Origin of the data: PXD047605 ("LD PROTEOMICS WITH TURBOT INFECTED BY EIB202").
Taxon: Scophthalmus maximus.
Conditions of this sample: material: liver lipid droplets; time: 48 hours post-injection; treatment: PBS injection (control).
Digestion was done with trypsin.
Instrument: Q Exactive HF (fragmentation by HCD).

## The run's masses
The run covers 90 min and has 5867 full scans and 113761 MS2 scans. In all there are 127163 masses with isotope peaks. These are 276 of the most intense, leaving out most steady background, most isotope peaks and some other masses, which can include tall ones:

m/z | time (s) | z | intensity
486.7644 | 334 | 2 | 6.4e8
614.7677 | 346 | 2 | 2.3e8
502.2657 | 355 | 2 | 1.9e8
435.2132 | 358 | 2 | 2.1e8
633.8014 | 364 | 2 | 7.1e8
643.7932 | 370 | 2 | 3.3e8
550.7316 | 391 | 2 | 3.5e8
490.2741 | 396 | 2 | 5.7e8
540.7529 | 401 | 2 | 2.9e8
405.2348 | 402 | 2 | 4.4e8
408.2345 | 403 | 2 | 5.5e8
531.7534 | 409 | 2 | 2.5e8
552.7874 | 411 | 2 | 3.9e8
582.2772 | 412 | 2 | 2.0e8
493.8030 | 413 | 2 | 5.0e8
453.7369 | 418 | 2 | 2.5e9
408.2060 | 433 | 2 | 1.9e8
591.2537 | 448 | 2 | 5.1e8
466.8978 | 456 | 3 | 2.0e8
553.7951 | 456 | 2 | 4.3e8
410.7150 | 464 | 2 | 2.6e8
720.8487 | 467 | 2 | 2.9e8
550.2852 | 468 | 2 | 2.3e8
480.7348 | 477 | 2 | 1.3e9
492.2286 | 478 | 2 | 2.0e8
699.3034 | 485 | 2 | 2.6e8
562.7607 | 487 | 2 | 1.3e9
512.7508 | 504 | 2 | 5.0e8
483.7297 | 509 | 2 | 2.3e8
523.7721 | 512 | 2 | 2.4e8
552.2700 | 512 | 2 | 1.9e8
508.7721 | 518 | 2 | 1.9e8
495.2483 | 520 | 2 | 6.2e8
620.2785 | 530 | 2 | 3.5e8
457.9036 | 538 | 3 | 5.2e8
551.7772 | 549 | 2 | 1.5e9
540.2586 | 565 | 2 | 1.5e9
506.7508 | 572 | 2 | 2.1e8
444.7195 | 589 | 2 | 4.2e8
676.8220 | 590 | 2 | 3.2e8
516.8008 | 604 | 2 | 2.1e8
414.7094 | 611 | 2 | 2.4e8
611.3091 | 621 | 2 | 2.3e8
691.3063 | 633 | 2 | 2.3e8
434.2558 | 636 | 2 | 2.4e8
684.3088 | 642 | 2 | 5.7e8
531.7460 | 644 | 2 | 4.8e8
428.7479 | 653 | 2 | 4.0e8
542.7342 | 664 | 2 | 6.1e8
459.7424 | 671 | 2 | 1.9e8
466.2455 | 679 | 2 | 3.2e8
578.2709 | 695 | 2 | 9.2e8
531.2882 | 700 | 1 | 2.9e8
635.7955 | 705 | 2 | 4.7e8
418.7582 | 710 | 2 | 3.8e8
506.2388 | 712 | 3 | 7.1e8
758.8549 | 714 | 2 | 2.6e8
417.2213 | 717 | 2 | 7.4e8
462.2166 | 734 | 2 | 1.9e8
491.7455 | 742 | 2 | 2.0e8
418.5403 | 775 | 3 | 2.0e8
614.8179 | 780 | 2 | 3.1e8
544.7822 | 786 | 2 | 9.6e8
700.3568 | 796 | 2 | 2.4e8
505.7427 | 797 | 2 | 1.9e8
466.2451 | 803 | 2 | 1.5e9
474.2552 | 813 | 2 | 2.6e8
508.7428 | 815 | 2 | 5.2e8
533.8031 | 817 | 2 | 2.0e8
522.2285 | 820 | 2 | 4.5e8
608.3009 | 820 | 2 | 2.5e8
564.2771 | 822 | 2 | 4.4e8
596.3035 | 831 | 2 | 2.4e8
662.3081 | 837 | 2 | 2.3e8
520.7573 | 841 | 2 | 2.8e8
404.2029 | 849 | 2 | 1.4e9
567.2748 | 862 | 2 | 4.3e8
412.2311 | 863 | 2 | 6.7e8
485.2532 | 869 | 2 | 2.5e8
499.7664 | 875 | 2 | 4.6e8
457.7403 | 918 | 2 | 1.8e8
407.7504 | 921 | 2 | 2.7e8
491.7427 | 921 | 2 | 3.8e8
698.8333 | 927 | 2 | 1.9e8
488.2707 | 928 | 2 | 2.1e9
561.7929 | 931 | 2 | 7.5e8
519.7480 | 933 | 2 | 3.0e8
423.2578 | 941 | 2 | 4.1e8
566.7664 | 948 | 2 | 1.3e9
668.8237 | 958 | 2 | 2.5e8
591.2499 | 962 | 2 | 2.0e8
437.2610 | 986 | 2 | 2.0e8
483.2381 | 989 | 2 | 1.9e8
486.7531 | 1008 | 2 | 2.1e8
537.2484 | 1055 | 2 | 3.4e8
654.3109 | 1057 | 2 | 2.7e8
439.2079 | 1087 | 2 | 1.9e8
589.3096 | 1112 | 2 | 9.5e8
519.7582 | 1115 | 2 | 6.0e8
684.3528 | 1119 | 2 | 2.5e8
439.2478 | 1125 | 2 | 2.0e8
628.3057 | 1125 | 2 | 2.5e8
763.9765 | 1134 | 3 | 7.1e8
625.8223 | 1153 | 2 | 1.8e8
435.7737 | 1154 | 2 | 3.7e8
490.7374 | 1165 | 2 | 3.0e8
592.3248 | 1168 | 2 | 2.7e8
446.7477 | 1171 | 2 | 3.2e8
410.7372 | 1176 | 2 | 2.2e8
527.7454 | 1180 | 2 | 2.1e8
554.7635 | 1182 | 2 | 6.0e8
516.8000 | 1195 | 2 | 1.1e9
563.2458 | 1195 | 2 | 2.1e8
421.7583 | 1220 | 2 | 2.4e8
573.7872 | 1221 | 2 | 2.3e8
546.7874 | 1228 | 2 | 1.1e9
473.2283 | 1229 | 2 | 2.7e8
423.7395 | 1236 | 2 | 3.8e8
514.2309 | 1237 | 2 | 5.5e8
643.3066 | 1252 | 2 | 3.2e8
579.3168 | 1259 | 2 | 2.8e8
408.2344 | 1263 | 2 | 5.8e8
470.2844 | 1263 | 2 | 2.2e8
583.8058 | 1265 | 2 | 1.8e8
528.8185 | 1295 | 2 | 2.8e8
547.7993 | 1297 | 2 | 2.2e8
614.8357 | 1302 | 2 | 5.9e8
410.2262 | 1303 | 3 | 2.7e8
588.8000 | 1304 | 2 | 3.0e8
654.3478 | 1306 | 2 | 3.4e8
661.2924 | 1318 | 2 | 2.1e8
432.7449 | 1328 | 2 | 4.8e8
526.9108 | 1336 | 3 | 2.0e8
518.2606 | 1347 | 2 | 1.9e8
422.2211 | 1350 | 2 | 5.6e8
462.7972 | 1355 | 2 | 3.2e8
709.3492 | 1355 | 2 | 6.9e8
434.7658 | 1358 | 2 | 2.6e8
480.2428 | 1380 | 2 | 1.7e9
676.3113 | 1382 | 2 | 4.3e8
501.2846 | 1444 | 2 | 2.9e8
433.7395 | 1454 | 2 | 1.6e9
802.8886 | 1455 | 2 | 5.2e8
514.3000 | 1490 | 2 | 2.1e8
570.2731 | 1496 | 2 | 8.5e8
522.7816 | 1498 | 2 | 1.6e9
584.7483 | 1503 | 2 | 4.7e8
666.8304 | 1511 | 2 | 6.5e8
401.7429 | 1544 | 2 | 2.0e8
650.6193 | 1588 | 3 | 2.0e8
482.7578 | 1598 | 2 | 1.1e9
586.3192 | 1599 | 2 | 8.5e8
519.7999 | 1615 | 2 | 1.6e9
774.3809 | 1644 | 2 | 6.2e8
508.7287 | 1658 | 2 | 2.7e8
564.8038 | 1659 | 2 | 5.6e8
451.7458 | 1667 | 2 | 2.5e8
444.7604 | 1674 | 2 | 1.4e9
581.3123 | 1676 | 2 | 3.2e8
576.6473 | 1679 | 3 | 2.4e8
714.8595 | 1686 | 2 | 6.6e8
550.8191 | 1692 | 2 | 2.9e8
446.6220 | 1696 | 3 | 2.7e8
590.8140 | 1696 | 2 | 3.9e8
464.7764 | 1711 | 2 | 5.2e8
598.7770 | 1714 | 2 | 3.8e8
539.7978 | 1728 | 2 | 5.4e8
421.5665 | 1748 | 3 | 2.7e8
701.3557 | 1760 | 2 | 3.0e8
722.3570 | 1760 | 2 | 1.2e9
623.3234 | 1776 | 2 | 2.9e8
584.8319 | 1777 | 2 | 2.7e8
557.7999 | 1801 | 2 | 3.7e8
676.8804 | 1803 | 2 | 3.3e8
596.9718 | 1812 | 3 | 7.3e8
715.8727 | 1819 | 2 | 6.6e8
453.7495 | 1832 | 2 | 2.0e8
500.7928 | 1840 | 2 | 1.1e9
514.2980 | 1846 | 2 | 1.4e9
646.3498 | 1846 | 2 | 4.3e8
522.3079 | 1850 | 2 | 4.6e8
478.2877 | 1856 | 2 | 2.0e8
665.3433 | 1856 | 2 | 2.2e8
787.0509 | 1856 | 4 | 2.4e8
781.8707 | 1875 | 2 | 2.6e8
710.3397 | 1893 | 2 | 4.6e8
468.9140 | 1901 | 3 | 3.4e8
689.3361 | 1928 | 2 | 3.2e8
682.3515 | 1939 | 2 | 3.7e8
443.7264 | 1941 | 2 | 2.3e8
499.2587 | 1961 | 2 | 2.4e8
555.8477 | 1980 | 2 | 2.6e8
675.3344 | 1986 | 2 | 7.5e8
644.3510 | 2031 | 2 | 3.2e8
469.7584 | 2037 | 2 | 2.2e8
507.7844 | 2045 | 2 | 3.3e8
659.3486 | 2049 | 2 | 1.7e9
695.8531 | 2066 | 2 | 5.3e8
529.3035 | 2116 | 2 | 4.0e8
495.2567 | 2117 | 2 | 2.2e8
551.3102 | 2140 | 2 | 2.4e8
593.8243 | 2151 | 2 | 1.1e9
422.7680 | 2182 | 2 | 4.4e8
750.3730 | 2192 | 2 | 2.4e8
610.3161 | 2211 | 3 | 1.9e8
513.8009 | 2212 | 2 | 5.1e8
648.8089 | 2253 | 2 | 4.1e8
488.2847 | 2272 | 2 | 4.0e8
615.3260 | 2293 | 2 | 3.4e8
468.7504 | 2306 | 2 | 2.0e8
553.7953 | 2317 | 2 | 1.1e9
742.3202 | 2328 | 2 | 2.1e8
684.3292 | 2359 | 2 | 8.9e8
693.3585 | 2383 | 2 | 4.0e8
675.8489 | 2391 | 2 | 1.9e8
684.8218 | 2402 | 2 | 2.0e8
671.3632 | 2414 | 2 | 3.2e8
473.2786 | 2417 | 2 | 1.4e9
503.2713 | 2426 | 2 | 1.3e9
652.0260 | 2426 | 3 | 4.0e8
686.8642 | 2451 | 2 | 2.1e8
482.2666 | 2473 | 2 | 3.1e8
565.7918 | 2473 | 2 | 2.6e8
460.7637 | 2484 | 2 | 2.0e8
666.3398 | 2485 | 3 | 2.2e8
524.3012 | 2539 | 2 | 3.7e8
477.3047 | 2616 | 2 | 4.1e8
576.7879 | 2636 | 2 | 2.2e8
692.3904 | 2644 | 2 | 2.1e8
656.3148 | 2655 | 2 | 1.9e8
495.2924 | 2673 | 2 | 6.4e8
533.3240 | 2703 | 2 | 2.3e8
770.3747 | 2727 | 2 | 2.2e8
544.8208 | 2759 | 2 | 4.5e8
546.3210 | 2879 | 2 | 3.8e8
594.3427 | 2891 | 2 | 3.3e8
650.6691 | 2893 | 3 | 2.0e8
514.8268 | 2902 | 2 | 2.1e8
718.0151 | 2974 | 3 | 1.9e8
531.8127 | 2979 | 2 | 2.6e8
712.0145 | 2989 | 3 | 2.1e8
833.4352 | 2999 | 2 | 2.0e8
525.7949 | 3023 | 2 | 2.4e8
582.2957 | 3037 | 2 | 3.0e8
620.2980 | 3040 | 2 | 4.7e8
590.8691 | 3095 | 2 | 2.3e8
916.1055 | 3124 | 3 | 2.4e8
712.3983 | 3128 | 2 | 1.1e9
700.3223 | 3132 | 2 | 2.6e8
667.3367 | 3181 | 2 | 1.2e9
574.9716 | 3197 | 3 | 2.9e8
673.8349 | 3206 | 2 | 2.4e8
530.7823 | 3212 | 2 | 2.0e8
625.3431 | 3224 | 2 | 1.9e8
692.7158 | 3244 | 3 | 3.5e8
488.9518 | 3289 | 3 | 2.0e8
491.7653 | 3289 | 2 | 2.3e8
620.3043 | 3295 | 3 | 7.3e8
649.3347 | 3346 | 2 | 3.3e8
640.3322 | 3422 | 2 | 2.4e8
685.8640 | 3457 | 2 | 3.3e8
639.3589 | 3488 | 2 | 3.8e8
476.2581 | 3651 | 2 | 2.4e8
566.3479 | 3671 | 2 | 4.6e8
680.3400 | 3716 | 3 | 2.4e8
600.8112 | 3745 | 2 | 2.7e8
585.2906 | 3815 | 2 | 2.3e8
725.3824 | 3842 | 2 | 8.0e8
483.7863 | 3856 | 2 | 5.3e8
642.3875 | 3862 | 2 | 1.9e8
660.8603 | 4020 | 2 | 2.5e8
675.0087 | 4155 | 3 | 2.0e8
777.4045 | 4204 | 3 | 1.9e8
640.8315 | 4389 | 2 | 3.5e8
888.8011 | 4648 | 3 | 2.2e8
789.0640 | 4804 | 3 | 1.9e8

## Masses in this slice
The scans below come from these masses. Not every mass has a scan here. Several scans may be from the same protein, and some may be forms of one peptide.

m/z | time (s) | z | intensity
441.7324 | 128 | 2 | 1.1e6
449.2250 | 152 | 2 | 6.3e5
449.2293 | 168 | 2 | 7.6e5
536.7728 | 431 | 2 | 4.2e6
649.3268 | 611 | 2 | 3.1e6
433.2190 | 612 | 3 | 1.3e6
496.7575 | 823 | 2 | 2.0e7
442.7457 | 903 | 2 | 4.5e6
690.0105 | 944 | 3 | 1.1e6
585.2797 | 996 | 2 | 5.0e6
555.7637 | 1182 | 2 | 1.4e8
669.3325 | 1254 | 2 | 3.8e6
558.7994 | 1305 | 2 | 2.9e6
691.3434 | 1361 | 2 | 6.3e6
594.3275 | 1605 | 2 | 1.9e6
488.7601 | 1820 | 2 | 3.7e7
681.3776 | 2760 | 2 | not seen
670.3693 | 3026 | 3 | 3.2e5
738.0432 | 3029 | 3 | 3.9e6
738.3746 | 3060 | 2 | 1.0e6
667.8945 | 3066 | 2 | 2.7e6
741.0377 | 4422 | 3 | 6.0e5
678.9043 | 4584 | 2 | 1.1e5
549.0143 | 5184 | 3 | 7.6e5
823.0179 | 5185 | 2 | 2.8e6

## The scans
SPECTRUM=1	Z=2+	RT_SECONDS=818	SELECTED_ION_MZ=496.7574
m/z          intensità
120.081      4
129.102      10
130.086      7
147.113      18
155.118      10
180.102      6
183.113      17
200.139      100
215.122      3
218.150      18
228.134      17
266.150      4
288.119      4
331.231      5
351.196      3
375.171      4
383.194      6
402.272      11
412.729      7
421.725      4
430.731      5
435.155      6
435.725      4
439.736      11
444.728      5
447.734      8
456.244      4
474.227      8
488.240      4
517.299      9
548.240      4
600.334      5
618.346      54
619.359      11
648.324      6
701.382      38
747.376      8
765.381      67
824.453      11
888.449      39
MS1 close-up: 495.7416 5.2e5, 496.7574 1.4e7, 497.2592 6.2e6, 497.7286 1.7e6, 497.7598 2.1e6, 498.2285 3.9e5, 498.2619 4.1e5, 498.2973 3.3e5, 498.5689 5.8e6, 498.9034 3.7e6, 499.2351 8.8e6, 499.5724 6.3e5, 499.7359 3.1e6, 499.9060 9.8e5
Fragment assignments: y1 +K (147.113) | y2 +A (218.150) | y3 +L (331.231) | y4 +A (402.272) | y5 +D (517.299) | y6 +T (618.346) | y7 +M(ox) (765.381) | y7^2 (383.194) | y8^2 +L (439.736) | b2 +NL (228.134) | b3 +M(ox) (375.171) | y1-H2O (129.102) | y1-NH3 (130.086) | y6-H2O (600.334) | y7-CH4SO (701.382) | y7-H2O (747.376) | y7-CH4SO^2 (351.196) | y8-H2O^2 (430.731) | a2 (200.139) | precursor-NH3^2 (488.240) | int. TDA (288.119) | int. M(ox)TDA (435.155)
Sequence: NLM(ox)TDALAK, 0.99
Protein: Receptor expression-enhancing protein (reep5, A0A8D3A250)

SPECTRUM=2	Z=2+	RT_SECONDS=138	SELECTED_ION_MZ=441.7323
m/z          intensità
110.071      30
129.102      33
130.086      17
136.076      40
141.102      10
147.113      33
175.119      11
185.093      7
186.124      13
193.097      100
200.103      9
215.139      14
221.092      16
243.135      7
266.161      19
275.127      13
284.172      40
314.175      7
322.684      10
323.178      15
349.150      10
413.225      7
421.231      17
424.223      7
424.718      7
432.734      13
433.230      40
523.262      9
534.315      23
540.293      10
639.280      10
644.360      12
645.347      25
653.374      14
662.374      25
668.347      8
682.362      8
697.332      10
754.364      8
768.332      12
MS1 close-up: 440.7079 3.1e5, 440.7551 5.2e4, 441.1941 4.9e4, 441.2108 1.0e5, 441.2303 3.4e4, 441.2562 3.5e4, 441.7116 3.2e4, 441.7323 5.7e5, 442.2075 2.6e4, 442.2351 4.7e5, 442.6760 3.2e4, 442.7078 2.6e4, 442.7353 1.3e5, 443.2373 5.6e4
Fragment assignments: y1 +K (147.113) | y2 +H (284.172) | y3 +H (421.231) | y4 +L (534.315) | y5 +Q (662.374) | y6^2 +Y (413.225) | b2 +GY (221.092) | b3 +Q (349.150) | y1-H2O (129.102) | y1-NH3 (130.086) | y2-H2O (266.161) | y5-NH3 (645.347) | y5-NH3^2 (323.178) | a2 (193.097) | int. HH (275.127) | Imm-H (110.071) | Imm-Y (136.076)
Sequence: GYQLHHK, 0.99
Protein: Propionyl-CoA carboxylase alpha chain, mitochondrial (SMAX5B_008627, A0A2U9CD27)

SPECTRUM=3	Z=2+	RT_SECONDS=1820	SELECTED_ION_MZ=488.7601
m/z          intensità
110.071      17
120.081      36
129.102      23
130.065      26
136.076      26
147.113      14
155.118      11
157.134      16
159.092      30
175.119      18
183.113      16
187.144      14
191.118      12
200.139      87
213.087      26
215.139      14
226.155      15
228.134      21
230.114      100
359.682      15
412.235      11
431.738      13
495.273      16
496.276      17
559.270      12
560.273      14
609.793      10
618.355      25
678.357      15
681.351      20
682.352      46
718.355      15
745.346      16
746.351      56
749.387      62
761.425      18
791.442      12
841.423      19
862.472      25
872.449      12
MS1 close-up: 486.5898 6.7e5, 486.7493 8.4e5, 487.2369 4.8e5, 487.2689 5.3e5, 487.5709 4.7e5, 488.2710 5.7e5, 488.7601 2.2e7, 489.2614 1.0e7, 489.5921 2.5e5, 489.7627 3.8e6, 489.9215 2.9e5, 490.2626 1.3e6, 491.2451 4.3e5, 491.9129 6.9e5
Compared with scan 1, this peptide measures about 15.99 Da lighter. The peaks in common include scan 1's b2 and y1. Moved by the same mass, divided by the ion's charge: that scan's y7 to 749.387, y8^2 to 431.738.
Fragment assignments: y1 +K (147.113) | y7 (749.387) | y8 +L (862.472) | y8^2 (431.738) | b2 +NL (228.134) | y1-H2O (129.102) | a2 (200.139)
Sequence: NLMTDALAK, 0.99
Protein: Receptor expression-enhancing protein (reep5, A0A8D3A250)

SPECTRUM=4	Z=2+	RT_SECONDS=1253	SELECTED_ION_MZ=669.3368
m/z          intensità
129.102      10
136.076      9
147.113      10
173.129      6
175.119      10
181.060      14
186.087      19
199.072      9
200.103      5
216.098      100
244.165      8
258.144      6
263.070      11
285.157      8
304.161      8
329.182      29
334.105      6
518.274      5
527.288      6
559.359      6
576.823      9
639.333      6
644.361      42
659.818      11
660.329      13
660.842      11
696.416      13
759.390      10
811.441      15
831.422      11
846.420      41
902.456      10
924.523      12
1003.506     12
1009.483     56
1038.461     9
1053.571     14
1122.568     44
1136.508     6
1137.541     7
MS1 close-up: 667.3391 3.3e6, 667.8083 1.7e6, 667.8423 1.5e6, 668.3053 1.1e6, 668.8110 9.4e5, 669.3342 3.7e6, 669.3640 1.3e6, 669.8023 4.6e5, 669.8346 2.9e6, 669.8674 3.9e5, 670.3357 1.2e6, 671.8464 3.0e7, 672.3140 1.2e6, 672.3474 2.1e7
Fragment assignments: none
Sequence: unknown
Several fragments fit a peptide of similar m/z: ANVELDHATLVR, charge 2, m/z 669.36; its peaks: y1 (175.119) | b2 (186.087) | b3 (285.157) | y5 (559.359) | y6 (696.416) | y7 (811.441) | y8 (924.523) | y9 (1053.571)

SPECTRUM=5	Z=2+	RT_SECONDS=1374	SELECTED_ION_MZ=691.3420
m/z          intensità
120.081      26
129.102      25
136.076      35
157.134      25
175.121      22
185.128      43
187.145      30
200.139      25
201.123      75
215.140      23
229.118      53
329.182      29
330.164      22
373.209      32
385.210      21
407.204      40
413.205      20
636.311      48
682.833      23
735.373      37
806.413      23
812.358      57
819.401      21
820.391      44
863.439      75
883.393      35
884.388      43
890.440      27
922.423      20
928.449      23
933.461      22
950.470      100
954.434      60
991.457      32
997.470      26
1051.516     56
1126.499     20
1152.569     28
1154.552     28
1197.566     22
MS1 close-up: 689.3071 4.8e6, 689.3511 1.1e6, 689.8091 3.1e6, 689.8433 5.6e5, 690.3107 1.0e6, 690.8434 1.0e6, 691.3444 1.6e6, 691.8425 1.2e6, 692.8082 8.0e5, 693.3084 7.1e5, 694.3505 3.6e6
Fragment assignments: y3 +PEK (373.209) | y7 (884.388) | y8 +L (997.470) | y9 +E (1126.499) | y10 +A (1197.566) | b2 +LA (185.128) | b4 +AE (385.210) | y1-H2O (129.102) | y7-CH4SO (820.391) | b9-H2O (991.457) | a2 (157.134) | precursor-NH3^2 (682.833) | Imm-Y (136.076)
Sequence: LAAELNSYM(ox)PEK, 0.85 or TLNVAAPEM(ox)TYR, 0.05
Protein: Propionyl-CoA carboxylase alpha chain, mitochondrial (SMAX5B_008627, A0A2U9CD27)

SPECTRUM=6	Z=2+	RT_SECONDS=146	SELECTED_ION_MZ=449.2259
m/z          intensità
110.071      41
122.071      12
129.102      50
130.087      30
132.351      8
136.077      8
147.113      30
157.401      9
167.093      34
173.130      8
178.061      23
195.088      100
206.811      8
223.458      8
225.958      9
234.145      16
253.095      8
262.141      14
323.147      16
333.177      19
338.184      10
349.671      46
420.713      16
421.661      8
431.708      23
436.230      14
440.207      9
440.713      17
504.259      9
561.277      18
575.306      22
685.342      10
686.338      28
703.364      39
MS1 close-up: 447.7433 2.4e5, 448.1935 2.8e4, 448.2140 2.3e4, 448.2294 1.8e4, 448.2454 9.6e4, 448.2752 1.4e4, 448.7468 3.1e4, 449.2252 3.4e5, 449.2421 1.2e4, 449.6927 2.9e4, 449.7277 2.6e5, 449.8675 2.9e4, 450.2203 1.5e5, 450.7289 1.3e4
Fragment assignments: y1 +K (147.113) | y2 +D (262.141) | y3 +A (333.177) | y5 +LE (575.306) | y6 +Q (703.364) | y7^2 +H (420.713) | b2 +GH (195.088) | b3 +Q (323.147) | b4 +L (436.230) | y1-H2O (129.102) | y1-NH3 (130.087) | y6-H2O (685.342) | y6-NH3 (686.338) | a2 (167.093) | precursor-NH3^2 (440.713) | Imm-H (110.071)
Sequence: GHQLEADK, 0.99
Protein: Propionyl-CoA carboxylase alpha chain, mitochondrial (SMAX5B_008627, A0A2U9CD27)

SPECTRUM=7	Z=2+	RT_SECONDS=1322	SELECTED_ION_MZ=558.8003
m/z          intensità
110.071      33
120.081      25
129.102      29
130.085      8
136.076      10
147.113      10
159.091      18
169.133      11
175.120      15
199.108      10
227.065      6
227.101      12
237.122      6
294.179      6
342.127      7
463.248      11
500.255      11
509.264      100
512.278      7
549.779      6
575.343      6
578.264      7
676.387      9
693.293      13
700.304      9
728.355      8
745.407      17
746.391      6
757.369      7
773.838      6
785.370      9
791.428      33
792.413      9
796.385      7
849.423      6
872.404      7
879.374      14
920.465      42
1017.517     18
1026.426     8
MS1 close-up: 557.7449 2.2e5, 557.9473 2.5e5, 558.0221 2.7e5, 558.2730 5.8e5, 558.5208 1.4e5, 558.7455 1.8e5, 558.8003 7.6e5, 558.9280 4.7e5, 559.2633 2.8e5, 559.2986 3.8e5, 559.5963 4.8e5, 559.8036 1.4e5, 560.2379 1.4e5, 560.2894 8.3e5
Fragment assignments: y1 +R (175.120) | y5 (575.343) | y6 +T (676.387) | y7 +D (791.428) | y8 +E (920.465) | y9 +P (1017.517) | y9^2 (509.264) | y9-H2O^2 (500.255) | a2 (169.133) | int. PE-CO (199.108) | int. PE (227.101) | int. PED (342.127)
Sequence: VPEDTSSILR, 0.99
Protein: Propionyl-CoA carboxylase alpha chain, mitochondrial (SMAX5B_008627, A0A2U9CD27)

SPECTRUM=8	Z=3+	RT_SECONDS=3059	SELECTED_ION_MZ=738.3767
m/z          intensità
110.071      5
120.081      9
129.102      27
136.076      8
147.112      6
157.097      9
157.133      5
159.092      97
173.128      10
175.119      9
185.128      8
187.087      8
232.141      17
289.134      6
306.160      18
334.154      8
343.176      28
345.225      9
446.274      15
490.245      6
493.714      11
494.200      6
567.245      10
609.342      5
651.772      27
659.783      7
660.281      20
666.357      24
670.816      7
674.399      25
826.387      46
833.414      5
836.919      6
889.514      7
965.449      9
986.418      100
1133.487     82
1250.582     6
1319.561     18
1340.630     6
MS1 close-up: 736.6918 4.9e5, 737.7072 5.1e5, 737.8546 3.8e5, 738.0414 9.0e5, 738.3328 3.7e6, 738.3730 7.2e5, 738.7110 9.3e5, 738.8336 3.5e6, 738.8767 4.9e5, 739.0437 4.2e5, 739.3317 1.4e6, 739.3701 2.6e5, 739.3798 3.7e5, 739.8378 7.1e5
Fragment assignments: y1 +K (147.112) | y8 (833.414) | y13 (1340.630) | y13^2 (670.816) | b2 +LA (185.128) | y1-H2O (129.102) | a2 (157.133) | Imm-H (110.071) | Imm-F (120.081)
Sequence: LAAEGVAFIGPDTHAIQAMGDK at M+1, 0.60 or KEFSPFGSITSAKVMLEEGR, 0.10
Protein: Propionyl-CoA carboxylase alpha chain, mitochondrial (SMAX5B_008627, A0A2U9CD27), if the peptide is right

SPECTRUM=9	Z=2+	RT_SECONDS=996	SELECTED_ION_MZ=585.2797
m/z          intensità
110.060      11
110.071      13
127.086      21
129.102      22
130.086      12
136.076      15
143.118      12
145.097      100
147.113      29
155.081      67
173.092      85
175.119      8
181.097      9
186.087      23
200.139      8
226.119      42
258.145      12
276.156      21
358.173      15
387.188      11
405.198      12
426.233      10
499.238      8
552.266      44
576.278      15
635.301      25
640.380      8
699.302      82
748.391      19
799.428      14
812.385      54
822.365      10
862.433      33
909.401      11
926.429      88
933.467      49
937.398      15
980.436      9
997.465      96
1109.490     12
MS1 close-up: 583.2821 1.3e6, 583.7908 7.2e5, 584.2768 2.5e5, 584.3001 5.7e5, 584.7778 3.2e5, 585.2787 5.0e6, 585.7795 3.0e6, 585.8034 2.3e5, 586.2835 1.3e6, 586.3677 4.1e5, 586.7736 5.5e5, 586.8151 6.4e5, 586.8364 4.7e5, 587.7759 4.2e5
Fragment assignments: y1 +K (147.113) | y2 +E (276.156) | y3 +E (405.198) | y4 +F (552.266) | y5 +M(ox) (699.302) | y6 +I (812.385) | y7 +N (926.429) | y8 +A (997.465) | y8^2 (499.238) | b2 +AT (173.092) | b4 +AN (358.173) | y1-H2O (129.102) | y1-NH3 (130.086) | y2-H2O (258.145) | y3-H2O (387.188) | y5-CH4SO (635.301) | y6-CH4SO (748.391) | y7-CH4SO (862.433) | y7-NH3 (909.401) | y8-CH4SO (933.467) | y8-NH3 (980.436) | b2-H2O (155.081) | b3-H2O (226.119) | a2 (145.097) | precursor-H2O^2 (576.278) | int. AN (186.087)
Sequence: ATANIM(ox)FEEK, 0.99
Protein: Receptor expression-enhancing protein (reep5, A0A8D3A250)

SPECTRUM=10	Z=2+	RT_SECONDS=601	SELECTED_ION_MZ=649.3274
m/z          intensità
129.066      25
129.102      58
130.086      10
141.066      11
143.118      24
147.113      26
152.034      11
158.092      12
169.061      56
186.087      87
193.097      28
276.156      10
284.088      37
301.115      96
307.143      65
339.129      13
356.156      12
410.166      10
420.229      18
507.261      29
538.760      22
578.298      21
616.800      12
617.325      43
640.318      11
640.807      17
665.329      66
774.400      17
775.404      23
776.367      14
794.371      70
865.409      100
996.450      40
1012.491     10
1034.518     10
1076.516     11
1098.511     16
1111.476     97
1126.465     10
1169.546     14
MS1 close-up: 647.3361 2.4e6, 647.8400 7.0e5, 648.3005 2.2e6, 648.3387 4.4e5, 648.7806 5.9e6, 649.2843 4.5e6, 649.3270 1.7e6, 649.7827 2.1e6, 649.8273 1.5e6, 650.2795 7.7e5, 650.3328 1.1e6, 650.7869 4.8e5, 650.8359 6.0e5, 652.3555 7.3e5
Fragment assignments: y1 +K (147.113) | y2 +E (276.156) | y9 (1098.511) | y10 +A (1169.546) | y1-H2O (129.102) | y1-NH3 (130.086) | y6-H2O (794.371) | y9-CH4SO (1034.518) | precursor-CH4SO^2 (617.325) | precursor-H2O^2 (640.318) | precursor-NH3^2 (640.807)
Sequence: KATANIM(ox)FEEK, 0.90
Protein: Receptor expression-enhancing protein (reep5, A0A8D3A250)
Probable second peptide in the scan: GQDMAESASIC(cam)K, charge 2, m/z 648.78; its peaks: b2 (186.087) | b3 (301.115) | y2 (307.143) | y3 (420.229) | y4 (507.261) | y5 (578.298) | y6 (665.329) | y8 (865.409) | y9 (996.450) | y10 (1111.476)

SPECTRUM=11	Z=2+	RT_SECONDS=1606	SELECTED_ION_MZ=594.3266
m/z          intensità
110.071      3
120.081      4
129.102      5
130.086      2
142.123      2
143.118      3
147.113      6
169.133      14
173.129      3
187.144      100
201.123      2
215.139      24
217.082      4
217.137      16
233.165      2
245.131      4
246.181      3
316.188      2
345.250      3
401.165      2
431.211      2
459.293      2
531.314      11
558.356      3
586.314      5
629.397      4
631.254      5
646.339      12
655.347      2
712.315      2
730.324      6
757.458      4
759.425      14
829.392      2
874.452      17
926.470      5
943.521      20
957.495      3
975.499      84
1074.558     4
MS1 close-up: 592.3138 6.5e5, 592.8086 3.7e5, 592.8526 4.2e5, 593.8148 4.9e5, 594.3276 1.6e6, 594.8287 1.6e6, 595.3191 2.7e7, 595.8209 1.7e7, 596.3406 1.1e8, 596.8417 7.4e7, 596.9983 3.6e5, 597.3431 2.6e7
Fragment assignments: y1 +K (147.113) | y4 +QLA (459.293) | y5 +V (558.356) | y6 +A (629.397) | y7 +Q (757.458) | y9 +GE (943.521) | y10 +M (1074.558) | b2 +LM (245.131) | y1-H2O (129.102) | y1-NH3 (130.086) | y2-NH3 (201.123) | a2 (217.137)
Sequence: LMGEQAVQLAK, 0.99
Protein: Propionyl-CoA carboxylase alpha chain, mitochondrial (SMAX5B_008627, A0A2U9CD27)

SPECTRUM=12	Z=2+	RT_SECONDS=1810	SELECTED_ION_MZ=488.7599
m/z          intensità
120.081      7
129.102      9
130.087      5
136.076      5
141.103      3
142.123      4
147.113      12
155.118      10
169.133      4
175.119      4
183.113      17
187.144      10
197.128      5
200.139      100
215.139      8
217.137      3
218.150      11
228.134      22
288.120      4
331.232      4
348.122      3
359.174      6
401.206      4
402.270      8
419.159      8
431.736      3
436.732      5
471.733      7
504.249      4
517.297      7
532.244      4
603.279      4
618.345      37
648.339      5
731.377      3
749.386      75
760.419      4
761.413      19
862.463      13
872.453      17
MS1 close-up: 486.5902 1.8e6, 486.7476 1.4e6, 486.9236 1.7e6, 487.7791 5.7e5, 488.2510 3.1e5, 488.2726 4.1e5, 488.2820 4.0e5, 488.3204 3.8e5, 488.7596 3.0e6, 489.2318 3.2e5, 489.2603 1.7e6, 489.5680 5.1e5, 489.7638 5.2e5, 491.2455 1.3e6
The same precursor as scan 3 and at about the same time. Recurring here: that scan's b2, y1, y7, y8 and y8^2.
Fragment assignments: y1 +K (147.113) | y2 +A (218.150) | y3 +L (331.232) | y4 +A (402.270) | y5 +D (517.297) | y6 +T (618.345) | y7 +M (749.386) | y8 +L (862.463) | y8^2 (431.736) | b2 +NL (228.134) | b3 +M (359.174) | y1-H2O (129.102) | y1-NH3 (130.087) | y7-H2O (731.377) | a2 (200.139) | int. TDA (288.120) | int. MTD (348.122) | int. MTDA (419.159)
Sequence: NLMTDALAK, 0.99
Protein: Receptor expression-enhancing protein (reep5, A0A8D3A250)

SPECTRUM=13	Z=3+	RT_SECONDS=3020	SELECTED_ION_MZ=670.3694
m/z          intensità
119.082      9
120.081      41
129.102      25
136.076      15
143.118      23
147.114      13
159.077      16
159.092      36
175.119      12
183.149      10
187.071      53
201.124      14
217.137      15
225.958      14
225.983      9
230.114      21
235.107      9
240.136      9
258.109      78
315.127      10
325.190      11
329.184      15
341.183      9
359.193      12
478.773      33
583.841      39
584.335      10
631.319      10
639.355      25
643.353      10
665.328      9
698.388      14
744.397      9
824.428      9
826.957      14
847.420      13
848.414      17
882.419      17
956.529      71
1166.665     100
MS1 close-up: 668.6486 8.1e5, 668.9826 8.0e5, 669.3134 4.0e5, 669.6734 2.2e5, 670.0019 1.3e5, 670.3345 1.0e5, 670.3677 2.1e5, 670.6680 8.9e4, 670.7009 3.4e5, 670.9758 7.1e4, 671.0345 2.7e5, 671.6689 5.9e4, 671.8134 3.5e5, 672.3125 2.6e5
Fragment assignments: y1 +R (175.119) | y8 (956.529) | y8^2 (478.773) | y10 +PL (1166.665) | y10^2 (583.841) | y12^2 +TQ (698.388) | y15^2 +GSI (826.957) | b2 +GE (187.071) | b3 +A (258.109) | y11-NH3^2 (639.355) | a2 (159.077) | a3 (230.114) | int. SI (201.124) | int. GSIT (359.193) | Imm-F (120.081)
Sequence: GEAVGSITQPLPSSHLIFR, 0.90
Protein: Oxysterol-binding protein (OSBPL8, A0A8D3AY15)

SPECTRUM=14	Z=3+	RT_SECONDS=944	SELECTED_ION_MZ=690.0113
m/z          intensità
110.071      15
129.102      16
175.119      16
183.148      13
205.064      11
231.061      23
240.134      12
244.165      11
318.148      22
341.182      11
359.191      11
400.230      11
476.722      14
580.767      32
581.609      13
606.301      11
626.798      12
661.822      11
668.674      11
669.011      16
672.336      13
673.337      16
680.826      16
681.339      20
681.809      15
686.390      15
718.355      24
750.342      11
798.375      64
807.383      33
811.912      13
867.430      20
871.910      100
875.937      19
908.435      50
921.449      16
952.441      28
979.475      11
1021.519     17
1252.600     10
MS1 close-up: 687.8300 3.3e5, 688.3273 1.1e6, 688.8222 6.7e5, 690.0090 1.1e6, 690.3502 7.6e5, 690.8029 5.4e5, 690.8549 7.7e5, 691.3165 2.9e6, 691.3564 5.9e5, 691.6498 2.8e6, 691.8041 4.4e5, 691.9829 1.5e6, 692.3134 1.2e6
Fragment assignments: y12 (1252.600) | y12^2 (626.798) | y16^2 (811.912) | y17^2 +Q (875.937) | b2 +M(ox)G (205.064) | b3 +I (318.148) | y1-H2O (129.102) | y17-NH3^2 (867.430) | precursor-CH4SO^3 (668.674) | Imm-H (110.071) | precursor-CH4SO^3+i (669.011)
Sequence: M(ox)GIQTVAVHSDVDSSAVHAK, 0.60
Protein: Propionyl-CoA carboxylase alpha chain, mitochondrial (SMAX5B_008627, A0A2U9CD27), if the peptide is right

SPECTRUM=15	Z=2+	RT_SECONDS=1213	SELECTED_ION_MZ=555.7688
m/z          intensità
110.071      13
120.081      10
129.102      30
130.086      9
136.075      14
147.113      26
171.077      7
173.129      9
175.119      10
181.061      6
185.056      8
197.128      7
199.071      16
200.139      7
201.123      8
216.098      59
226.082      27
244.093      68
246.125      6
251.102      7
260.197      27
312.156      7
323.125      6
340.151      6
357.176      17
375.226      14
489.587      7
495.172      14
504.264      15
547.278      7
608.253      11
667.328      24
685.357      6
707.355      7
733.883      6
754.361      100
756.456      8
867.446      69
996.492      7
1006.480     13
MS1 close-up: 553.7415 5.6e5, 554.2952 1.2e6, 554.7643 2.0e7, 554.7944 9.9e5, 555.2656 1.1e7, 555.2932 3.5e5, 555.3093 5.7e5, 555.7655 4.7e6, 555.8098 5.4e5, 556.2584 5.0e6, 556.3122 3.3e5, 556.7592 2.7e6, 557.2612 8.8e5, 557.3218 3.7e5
Fragment assignments: y1 +K (147.113) | y2 +L (260.197) | y3 +D (375.226) | y4 +E (504.264) | y5 +Y (667.328) | y6 +S (754.361) | y7 +I (867.446) | y8 +E (996.492) | b2 +NE (244.093) | b3 +I (357.176) | y1-H2O (129.102) | y1-NH3 (130.086) | b2-H2O (226.082) | b3-NH3 (340.151) | a2 (216.098) | int. IS-CO (173.129) | int. IS (201.123) | int. SY (251.102) | int. SYED (495.172) | Imm-Y (136.075)
Sequence: NEISYEDLK, 0.99
Protein: Rhodanese domain-containing protein (F2P81_008020, A0A6A4T3T0)

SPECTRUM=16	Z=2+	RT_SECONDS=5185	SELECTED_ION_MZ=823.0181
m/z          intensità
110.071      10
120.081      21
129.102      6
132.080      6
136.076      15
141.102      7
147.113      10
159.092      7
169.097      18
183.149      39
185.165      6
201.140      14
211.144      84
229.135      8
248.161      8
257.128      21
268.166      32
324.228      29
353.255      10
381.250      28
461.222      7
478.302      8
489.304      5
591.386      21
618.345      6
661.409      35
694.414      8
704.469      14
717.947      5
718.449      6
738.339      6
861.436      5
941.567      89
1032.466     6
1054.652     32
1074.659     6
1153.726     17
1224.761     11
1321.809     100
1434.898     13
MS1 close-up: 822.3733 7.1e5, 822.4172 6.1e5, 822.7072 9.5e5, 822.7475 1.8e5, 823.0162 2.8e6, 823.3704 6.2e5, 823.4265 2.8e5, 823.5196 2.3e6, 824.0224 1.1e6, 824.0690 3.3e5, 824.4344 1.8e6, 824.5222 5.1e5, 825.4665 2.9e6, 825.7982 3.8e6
Fragment assignments: y1 +K (147.113) | y2 +T (248.161) | y4 +QI (489.304) | y5 +E (618.345) | y8 +PLL (941.567) | y9 +L (1054.652) | y10 +V (1153.726) | y11 +A (1224.761) | y12 +P (1321.809) | y12^2 (661.409) | y13 +L (1434.898) | y13^2 (717.947) | b2 +LP (211.144) | b3 +L (324.228) | b6 +PAV (591.386) | b7 +L (704.469) | y1-H2O (129.102) | a2 (183.149) | int. PA-CO (141.102) | int. PA (169.097) | int. PAV (268.166) | int. LPAV (381.250) | int. PLPAV (478.302) | int. PLLEQI (694.414) | y13^2+i (718.449)
Sequence: LPLPAVLPLLEQITK, 0.99
Protein: WD repeat domain 43 (WDR43, A0A8D3DN81)

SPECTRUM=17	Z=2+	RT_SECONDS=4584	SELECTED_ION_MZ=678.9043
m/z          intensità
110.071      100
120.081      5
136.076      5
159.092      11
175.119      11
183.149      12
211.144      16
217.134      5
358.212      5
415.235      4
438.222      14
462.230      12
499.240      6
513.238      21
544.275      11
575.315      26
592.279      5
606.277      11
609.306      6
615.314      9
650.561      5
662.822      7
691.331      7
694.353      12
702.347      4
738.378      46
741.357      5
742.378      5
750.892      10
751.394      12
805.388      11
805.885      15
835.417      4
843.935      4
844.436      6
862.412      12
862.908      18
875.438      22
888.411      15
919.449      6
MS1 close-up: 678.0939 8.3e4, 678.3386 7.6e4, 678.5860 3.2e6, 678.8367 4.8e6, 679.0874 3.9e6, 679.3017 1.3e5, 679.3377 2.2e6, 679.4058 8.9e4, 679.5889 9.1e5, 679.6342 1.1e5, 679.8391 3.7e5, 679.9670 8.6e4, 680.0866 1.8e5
Fragment assignments: none
Sequence: no reliable match

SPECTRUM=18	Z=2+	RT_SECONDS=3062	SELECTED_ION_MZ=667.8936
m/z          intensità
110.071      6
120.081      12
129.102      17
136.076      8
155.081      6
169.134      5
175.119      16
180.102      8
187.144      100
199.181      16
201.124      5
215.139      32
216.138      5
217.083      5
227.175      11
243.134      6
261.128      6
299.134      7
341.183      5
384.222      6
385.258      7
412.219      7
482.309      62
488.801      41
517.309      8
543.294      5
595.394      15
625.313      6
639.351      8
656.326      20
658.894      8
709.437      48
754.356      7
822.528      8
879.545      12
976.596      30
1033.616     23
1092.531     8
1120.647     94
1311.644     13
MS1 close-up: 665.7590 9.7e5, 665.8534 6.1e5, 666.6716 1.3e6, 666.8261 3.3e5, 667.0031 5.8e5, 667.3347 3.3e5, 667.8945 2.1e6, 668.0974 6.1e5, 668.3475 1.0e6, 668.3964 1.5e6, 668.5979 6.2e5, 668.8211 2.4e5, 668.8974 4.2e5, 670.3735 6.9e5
Fragment assignments: none
Sequence: no peptide assigned

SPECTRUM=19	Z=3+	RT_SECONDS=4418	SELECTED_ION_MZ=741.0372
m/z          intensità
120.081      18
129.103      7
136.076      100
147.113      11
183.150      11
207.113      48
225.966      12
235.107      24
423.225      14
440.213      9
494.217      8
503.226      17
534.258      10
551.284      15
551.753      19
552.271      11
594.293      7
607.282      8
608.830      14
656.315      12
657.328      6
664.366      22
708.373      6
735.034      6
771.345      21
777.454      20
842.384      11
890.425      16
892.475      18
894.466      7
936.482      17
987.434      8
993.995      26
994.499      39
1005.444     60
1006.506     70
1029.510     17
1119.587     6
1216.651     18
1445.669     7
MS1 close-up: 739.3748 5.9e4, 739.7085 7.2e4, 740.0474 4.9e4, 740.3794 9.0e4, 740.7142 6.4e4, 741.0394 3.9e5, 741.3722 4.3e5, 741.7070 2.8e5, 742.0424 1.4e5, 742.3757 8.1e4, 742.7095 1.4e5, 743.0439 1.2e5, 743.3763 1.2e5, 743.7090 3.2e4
Fragment assignments: y1 +K (147.113) | y3 +FE (423.225) | y4 +Q (551.284) | y5 +I (664.366) | y6 +L (777.454) | y7 +D (892.475) | y8 +N (1006.506) | y9 +L (1119.587) | y10 +P (1216.651) | y10^2 (608.830) | y15^2 (936.482) | y16^2 +D (993.995) | y17^2 +A (1029.510) | b2 +YA (235.107) | b5 +DTR (607.282) | b7 +PW (890.425) | b8 +D (1005.444) | b8^2 (503.226) | b9^2 +P (551.753) | y1-H2O (129.103) | y4-NH3 (534.258) | y11-H2O^2 (657.328) | b8-H2O (987.434) | b8-H2O^2 (494.217) | b11-H2O^2 (656.315) | a2 (207.113) | precursor-H2O^3 (735.034) | int. DPLN (440.213) | Imm-F (120.081) | Imm-Y (136.076) | y16^2+i (994.499)
Sequence: YADTRPWDPLNDLIQFEK, 0.99
Protein: Oxysterol-binding protein (OSBPL8, A0A8D3AY15)

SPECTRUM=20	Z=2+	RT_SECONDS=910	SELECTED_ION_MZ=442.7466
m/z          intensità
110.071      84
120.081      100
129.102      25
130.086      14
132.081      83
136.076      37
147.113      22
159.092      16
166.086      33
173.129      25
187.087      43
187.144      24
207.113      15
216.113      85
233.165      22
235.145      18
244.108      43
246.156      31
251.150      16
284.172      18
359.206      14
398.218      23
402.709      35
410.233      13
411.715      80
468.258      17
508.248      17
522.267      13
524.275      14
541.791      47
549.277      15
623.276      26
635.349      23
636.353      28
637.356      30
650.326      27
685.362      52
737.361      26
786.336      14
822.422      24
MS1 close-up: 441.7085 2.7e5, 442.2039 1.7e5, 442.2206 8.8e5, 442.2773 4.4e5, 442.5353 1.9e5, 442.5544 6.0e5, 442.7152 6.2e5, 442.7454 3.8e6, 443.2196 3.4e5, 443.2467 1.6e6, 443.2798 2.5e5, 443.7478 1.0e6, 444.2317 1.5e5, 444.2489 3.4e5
Fragment assignments: y1 +K (147.113) | y7 (685.362) | y1-H2O (129.102) | y1-NH3 (130.086)
Sequence: KASAGPPEK, 0.40
Protein: Unconventional myosin-VIIa-like (F2P81_000924, A0A6A4TXS8), if the peptide is right

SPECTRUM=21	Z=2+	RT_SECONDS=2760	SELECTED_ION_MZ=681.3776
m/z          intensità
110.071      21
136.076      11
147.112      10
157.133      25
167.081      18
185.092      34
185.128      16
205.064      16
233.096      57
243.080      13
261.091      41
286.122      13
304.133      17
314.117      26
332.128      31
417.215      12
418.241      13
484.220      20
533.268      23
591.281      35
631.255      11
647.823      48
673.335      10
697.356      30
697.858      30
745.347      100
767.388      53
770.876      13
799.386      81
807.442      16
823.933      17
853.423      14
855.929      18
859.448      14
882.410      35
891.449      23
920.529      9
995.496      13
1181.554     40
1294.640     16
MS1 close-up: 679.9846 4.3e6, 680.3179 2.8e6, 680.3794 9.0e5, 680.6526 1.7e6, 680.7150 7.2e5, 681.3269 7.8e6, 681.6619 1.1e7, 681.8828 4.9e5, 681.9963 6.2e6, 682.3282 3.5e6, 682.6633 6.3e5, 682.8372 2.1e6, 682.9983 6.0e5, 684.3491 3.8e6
Fragment assignments: y1 +K (147.112) | y7 (807.442) | y8 +I (920.529) | b2 +IA (185.128) | a2 (157.133) | Imm-Y (136.076)
Sequence: IAQEIGYPVMIK, 0.90
Protein: Propionyl-CoA carboxylase alpha chain, mitochondrial (SMAX5B_008627, A0A2U9CD27)
Probable second peptide in the scan: EMALGM(ox)VIGELHPDDRDK, charge 3, m/z 681.33; its peaks: b2 (261.091) | b3 (332.128) | y3 (418.241) | y4 (533.268) | y6 (745.347) | y7 (882.410) | y8 (995.496) | y10 (1181.554) | y11 (1294.640)

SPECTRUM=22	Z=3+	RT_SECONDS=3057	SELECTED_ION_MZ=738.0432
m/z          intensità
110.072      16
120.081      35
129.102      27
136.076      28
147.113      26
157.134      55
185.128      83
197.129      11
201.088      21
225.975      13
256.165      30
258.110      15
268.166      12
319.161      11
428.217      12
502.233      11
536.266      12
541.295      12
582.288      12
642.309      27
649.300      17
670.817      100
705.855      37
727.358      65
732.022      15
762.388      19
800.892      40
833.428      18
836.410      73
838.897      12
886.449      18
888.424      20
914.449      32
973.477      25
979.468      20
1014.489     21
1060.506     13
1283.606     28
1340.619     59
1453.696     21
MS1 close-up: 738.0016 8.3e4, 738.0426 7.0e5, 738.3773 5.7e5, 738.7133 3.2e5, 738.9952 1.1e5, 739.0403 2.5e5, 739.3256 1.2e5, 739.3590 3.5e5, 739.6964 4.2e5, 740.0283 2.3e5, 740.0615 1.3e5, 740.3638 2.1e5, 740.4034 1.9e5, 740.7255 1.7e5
Fragment assignments: y1 +K (147.113) | y3 +GD (319.161) | y6 +QAM (649.300) | y7 +I (762.388) | y8 +A (833.428) | y10^2 +TH (536.266) | y12 +PD (1283.606) | y12^2 (642.309) | y13 +G (1340.619) | y13^2 (670.817) | y14 +I (1453.696) | y14^2 (727.358) | y15^2 +F (800.892) | y16^2 +A (836.410) | y18^2 +GV (914.449) | y20^2 +AE (1014.489) | b2 +LA (185.128) | b3 +A (256.165) | b6 +EGV (541.295) | y1-H2O (129.102) | a2 (157.134) | int. AE (201.088) | int. AEG (258.110) | int. IGP (268.166) | Imm-H (110.072) | Imm-F (120.081)
Sequence: LAAEGVAFIGPDTHAIQAMGDK, 0.99
Protein: Propionyl-CoA carboxylase alpha chain, mitochondrial (SMAX5B_008627, A0A2U9CD27)

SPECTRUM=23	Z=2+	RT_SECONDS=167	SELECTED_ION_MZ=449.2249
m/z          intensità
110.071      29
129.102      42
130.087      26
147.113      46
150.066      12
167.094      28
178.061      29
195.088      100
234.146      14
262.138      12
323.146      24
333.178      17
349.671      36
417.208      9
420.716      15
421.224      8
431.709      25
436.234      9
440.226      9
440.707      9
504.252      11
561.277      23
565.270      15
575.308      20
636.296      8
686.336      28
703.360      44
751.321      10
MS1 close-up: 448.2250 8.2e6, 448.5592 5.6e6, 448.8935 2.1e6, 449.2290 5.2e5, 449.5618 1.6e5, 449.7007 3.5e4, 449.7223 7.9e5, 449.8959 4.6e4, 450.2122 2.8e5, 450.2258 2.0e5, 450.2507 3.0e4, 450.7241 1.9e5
The same precursor as scan 6 and at about the same time. Shared peaks include that scan's b3, b4, y1, y2, y3, y5, y6 and y7^2.
Fragment assignments: y1 +K (147.113) | y2 +D (262.138) | y3 +A (333.178) | y5 +LE (575.308) | y6 +Q (703.360) | y7^2 +H (420.716) | b2 +GH (195.088) | b3 +Q (323.146) | b4 +L (436.234) | b5 +E (565.270) | y1-H2O (129.102) | y1-NH3 (130.087) | y6-NH3 (686.336) | a2 (167.094) | precursor-H2O^2 (440.226) | precursor-NH3^2 (440.707) | Imm-H (110.071)
Sequence: GHQLEADK, 0.99
Protein: Propionyl-CoA carboxylase alpha chain, mitochondrial (SMAX5B_008627, A0A2U9CD27)

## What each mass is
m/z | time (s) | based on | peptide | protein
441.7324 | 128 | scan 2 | GYQLHHK | Propionyl-CoA carboxylase alpha chain, mitochondrial (A0A2U9CD27)
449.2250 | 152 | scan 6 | GHQLEADK | Propionyl-CoA carboxylase alpha chain, mitochondrial (A0A2U9CD27)
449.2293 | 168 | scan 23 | GHQLEADK | Propionyl-CoA carboxylase alpha chain, mitochondrial (A0A2U9CD27)
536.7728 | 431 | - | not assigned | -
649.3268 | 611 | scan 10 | KATANIM(ox)FEEK | reep5
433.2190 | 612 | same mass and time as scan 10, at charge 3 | KATANIM(ox)FEEK | reep5
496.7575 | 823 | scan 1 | NLM(ox)TDALAK | reep5
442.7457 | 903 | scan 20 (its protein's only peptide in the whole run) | KASAGPPEK (only a guess) | Unconventional myosin-VIIa-like (A0A6A4TXS8), if the peptide is right (rests on one peptide)
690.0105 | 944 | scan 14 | M(ox)GIQTVAVHSDVDSSAVHAK (uncertain) | Propionyl-CoA carboxylase alpha chain, mitochondrial (A0A2U9CD27), if the peptide is right
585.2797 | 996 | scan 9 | ATANIM(ox)FEEK | reep5
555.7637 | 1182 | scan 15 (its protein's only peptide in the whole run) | NEISYEDLK | Rhodanese domain-containing protein (A0A6A4T3T0) (rests on one peptide)
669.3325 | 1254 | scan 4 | not assigned | -
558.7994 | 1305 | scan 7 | VPEDTSSILR | Propionyl-CoA carboxylase alpha chain, mitochondrial (A0A2U9CD27)
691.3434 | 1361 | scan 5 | LAAELNSYM(ox)PEK | Propionyl-CoA carboxylase alpha chain, mitochondrial (A0A2U9CD27)
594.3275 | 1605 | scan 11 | LMGEQAVQLAK | Propionyl-CoA carboxylase alpha chain, mitochondrial (A0A2U9CD27)
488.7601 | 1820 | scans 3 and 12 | NLMTDALAK | reep5
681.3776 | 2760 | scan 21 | IAQEIGYPVMIK | Propionyl-CoA carboxylase alpha chain, mitochondrial (A0A2U9CD27)
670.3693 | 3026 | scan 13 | GEAVGSITQPLPSSHLIFR | OSBPL8
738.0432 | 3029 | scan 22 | LAAEGVAFIGPDTHAIQAMGDK | Propionyl-CoA carboxylase alpha chain, mitochondrial (A0A2U9CD27)
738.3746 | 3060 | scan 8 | LAAEGVAFIGPDTHAIQAMGDK at M+1 (uncertain) | Propionyl-CoA carboxylase alpha chain, mitochondrial (A0A2U9CD27), if the peptide is right
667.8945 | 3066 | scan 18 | not assigned | -
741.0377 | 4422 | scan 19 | YADTRPWDPLNDLIQFEK | OSBPL8
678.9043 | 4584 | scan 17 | not assigned | -
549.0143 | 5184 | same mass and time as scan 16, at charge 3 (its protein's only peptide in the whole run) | LPLPAVLPLLEQITK | WDR43 (rests on one peptide)
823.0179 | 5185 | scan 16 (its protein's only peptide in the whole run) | LPLPAVLPLLEQITK | WDR43 (rests on one peptide)

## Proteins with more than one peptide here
- Scans 1, 3, 9, 10 and 12: 3 peptides of Receptor expression-enhancing protein (reep5, A0A8D3A250). These scans cover residues 17-25 and 176-186 of its 189 residues.
- Scans 2, 5, 6, 7, 11, 21, 22 and 23: 7 peptides of Propionyl-CoA carboxylase alpha chain, mitochondrial (SMAX5B_008627, A0A2U9CD27). These scans cover residues 510-531, 562-573, 669-679, 733-739, 868-875 and 996-1017 of its 1082 residues. Scans 8 and 14 may belong here too.
- Scans 13 and 19: 2 peptides of Oxysterol-binding protein (OSBPL8, A0A8D3AY15). These scans cover residues 242-260 and 753-770 of its 918 residues.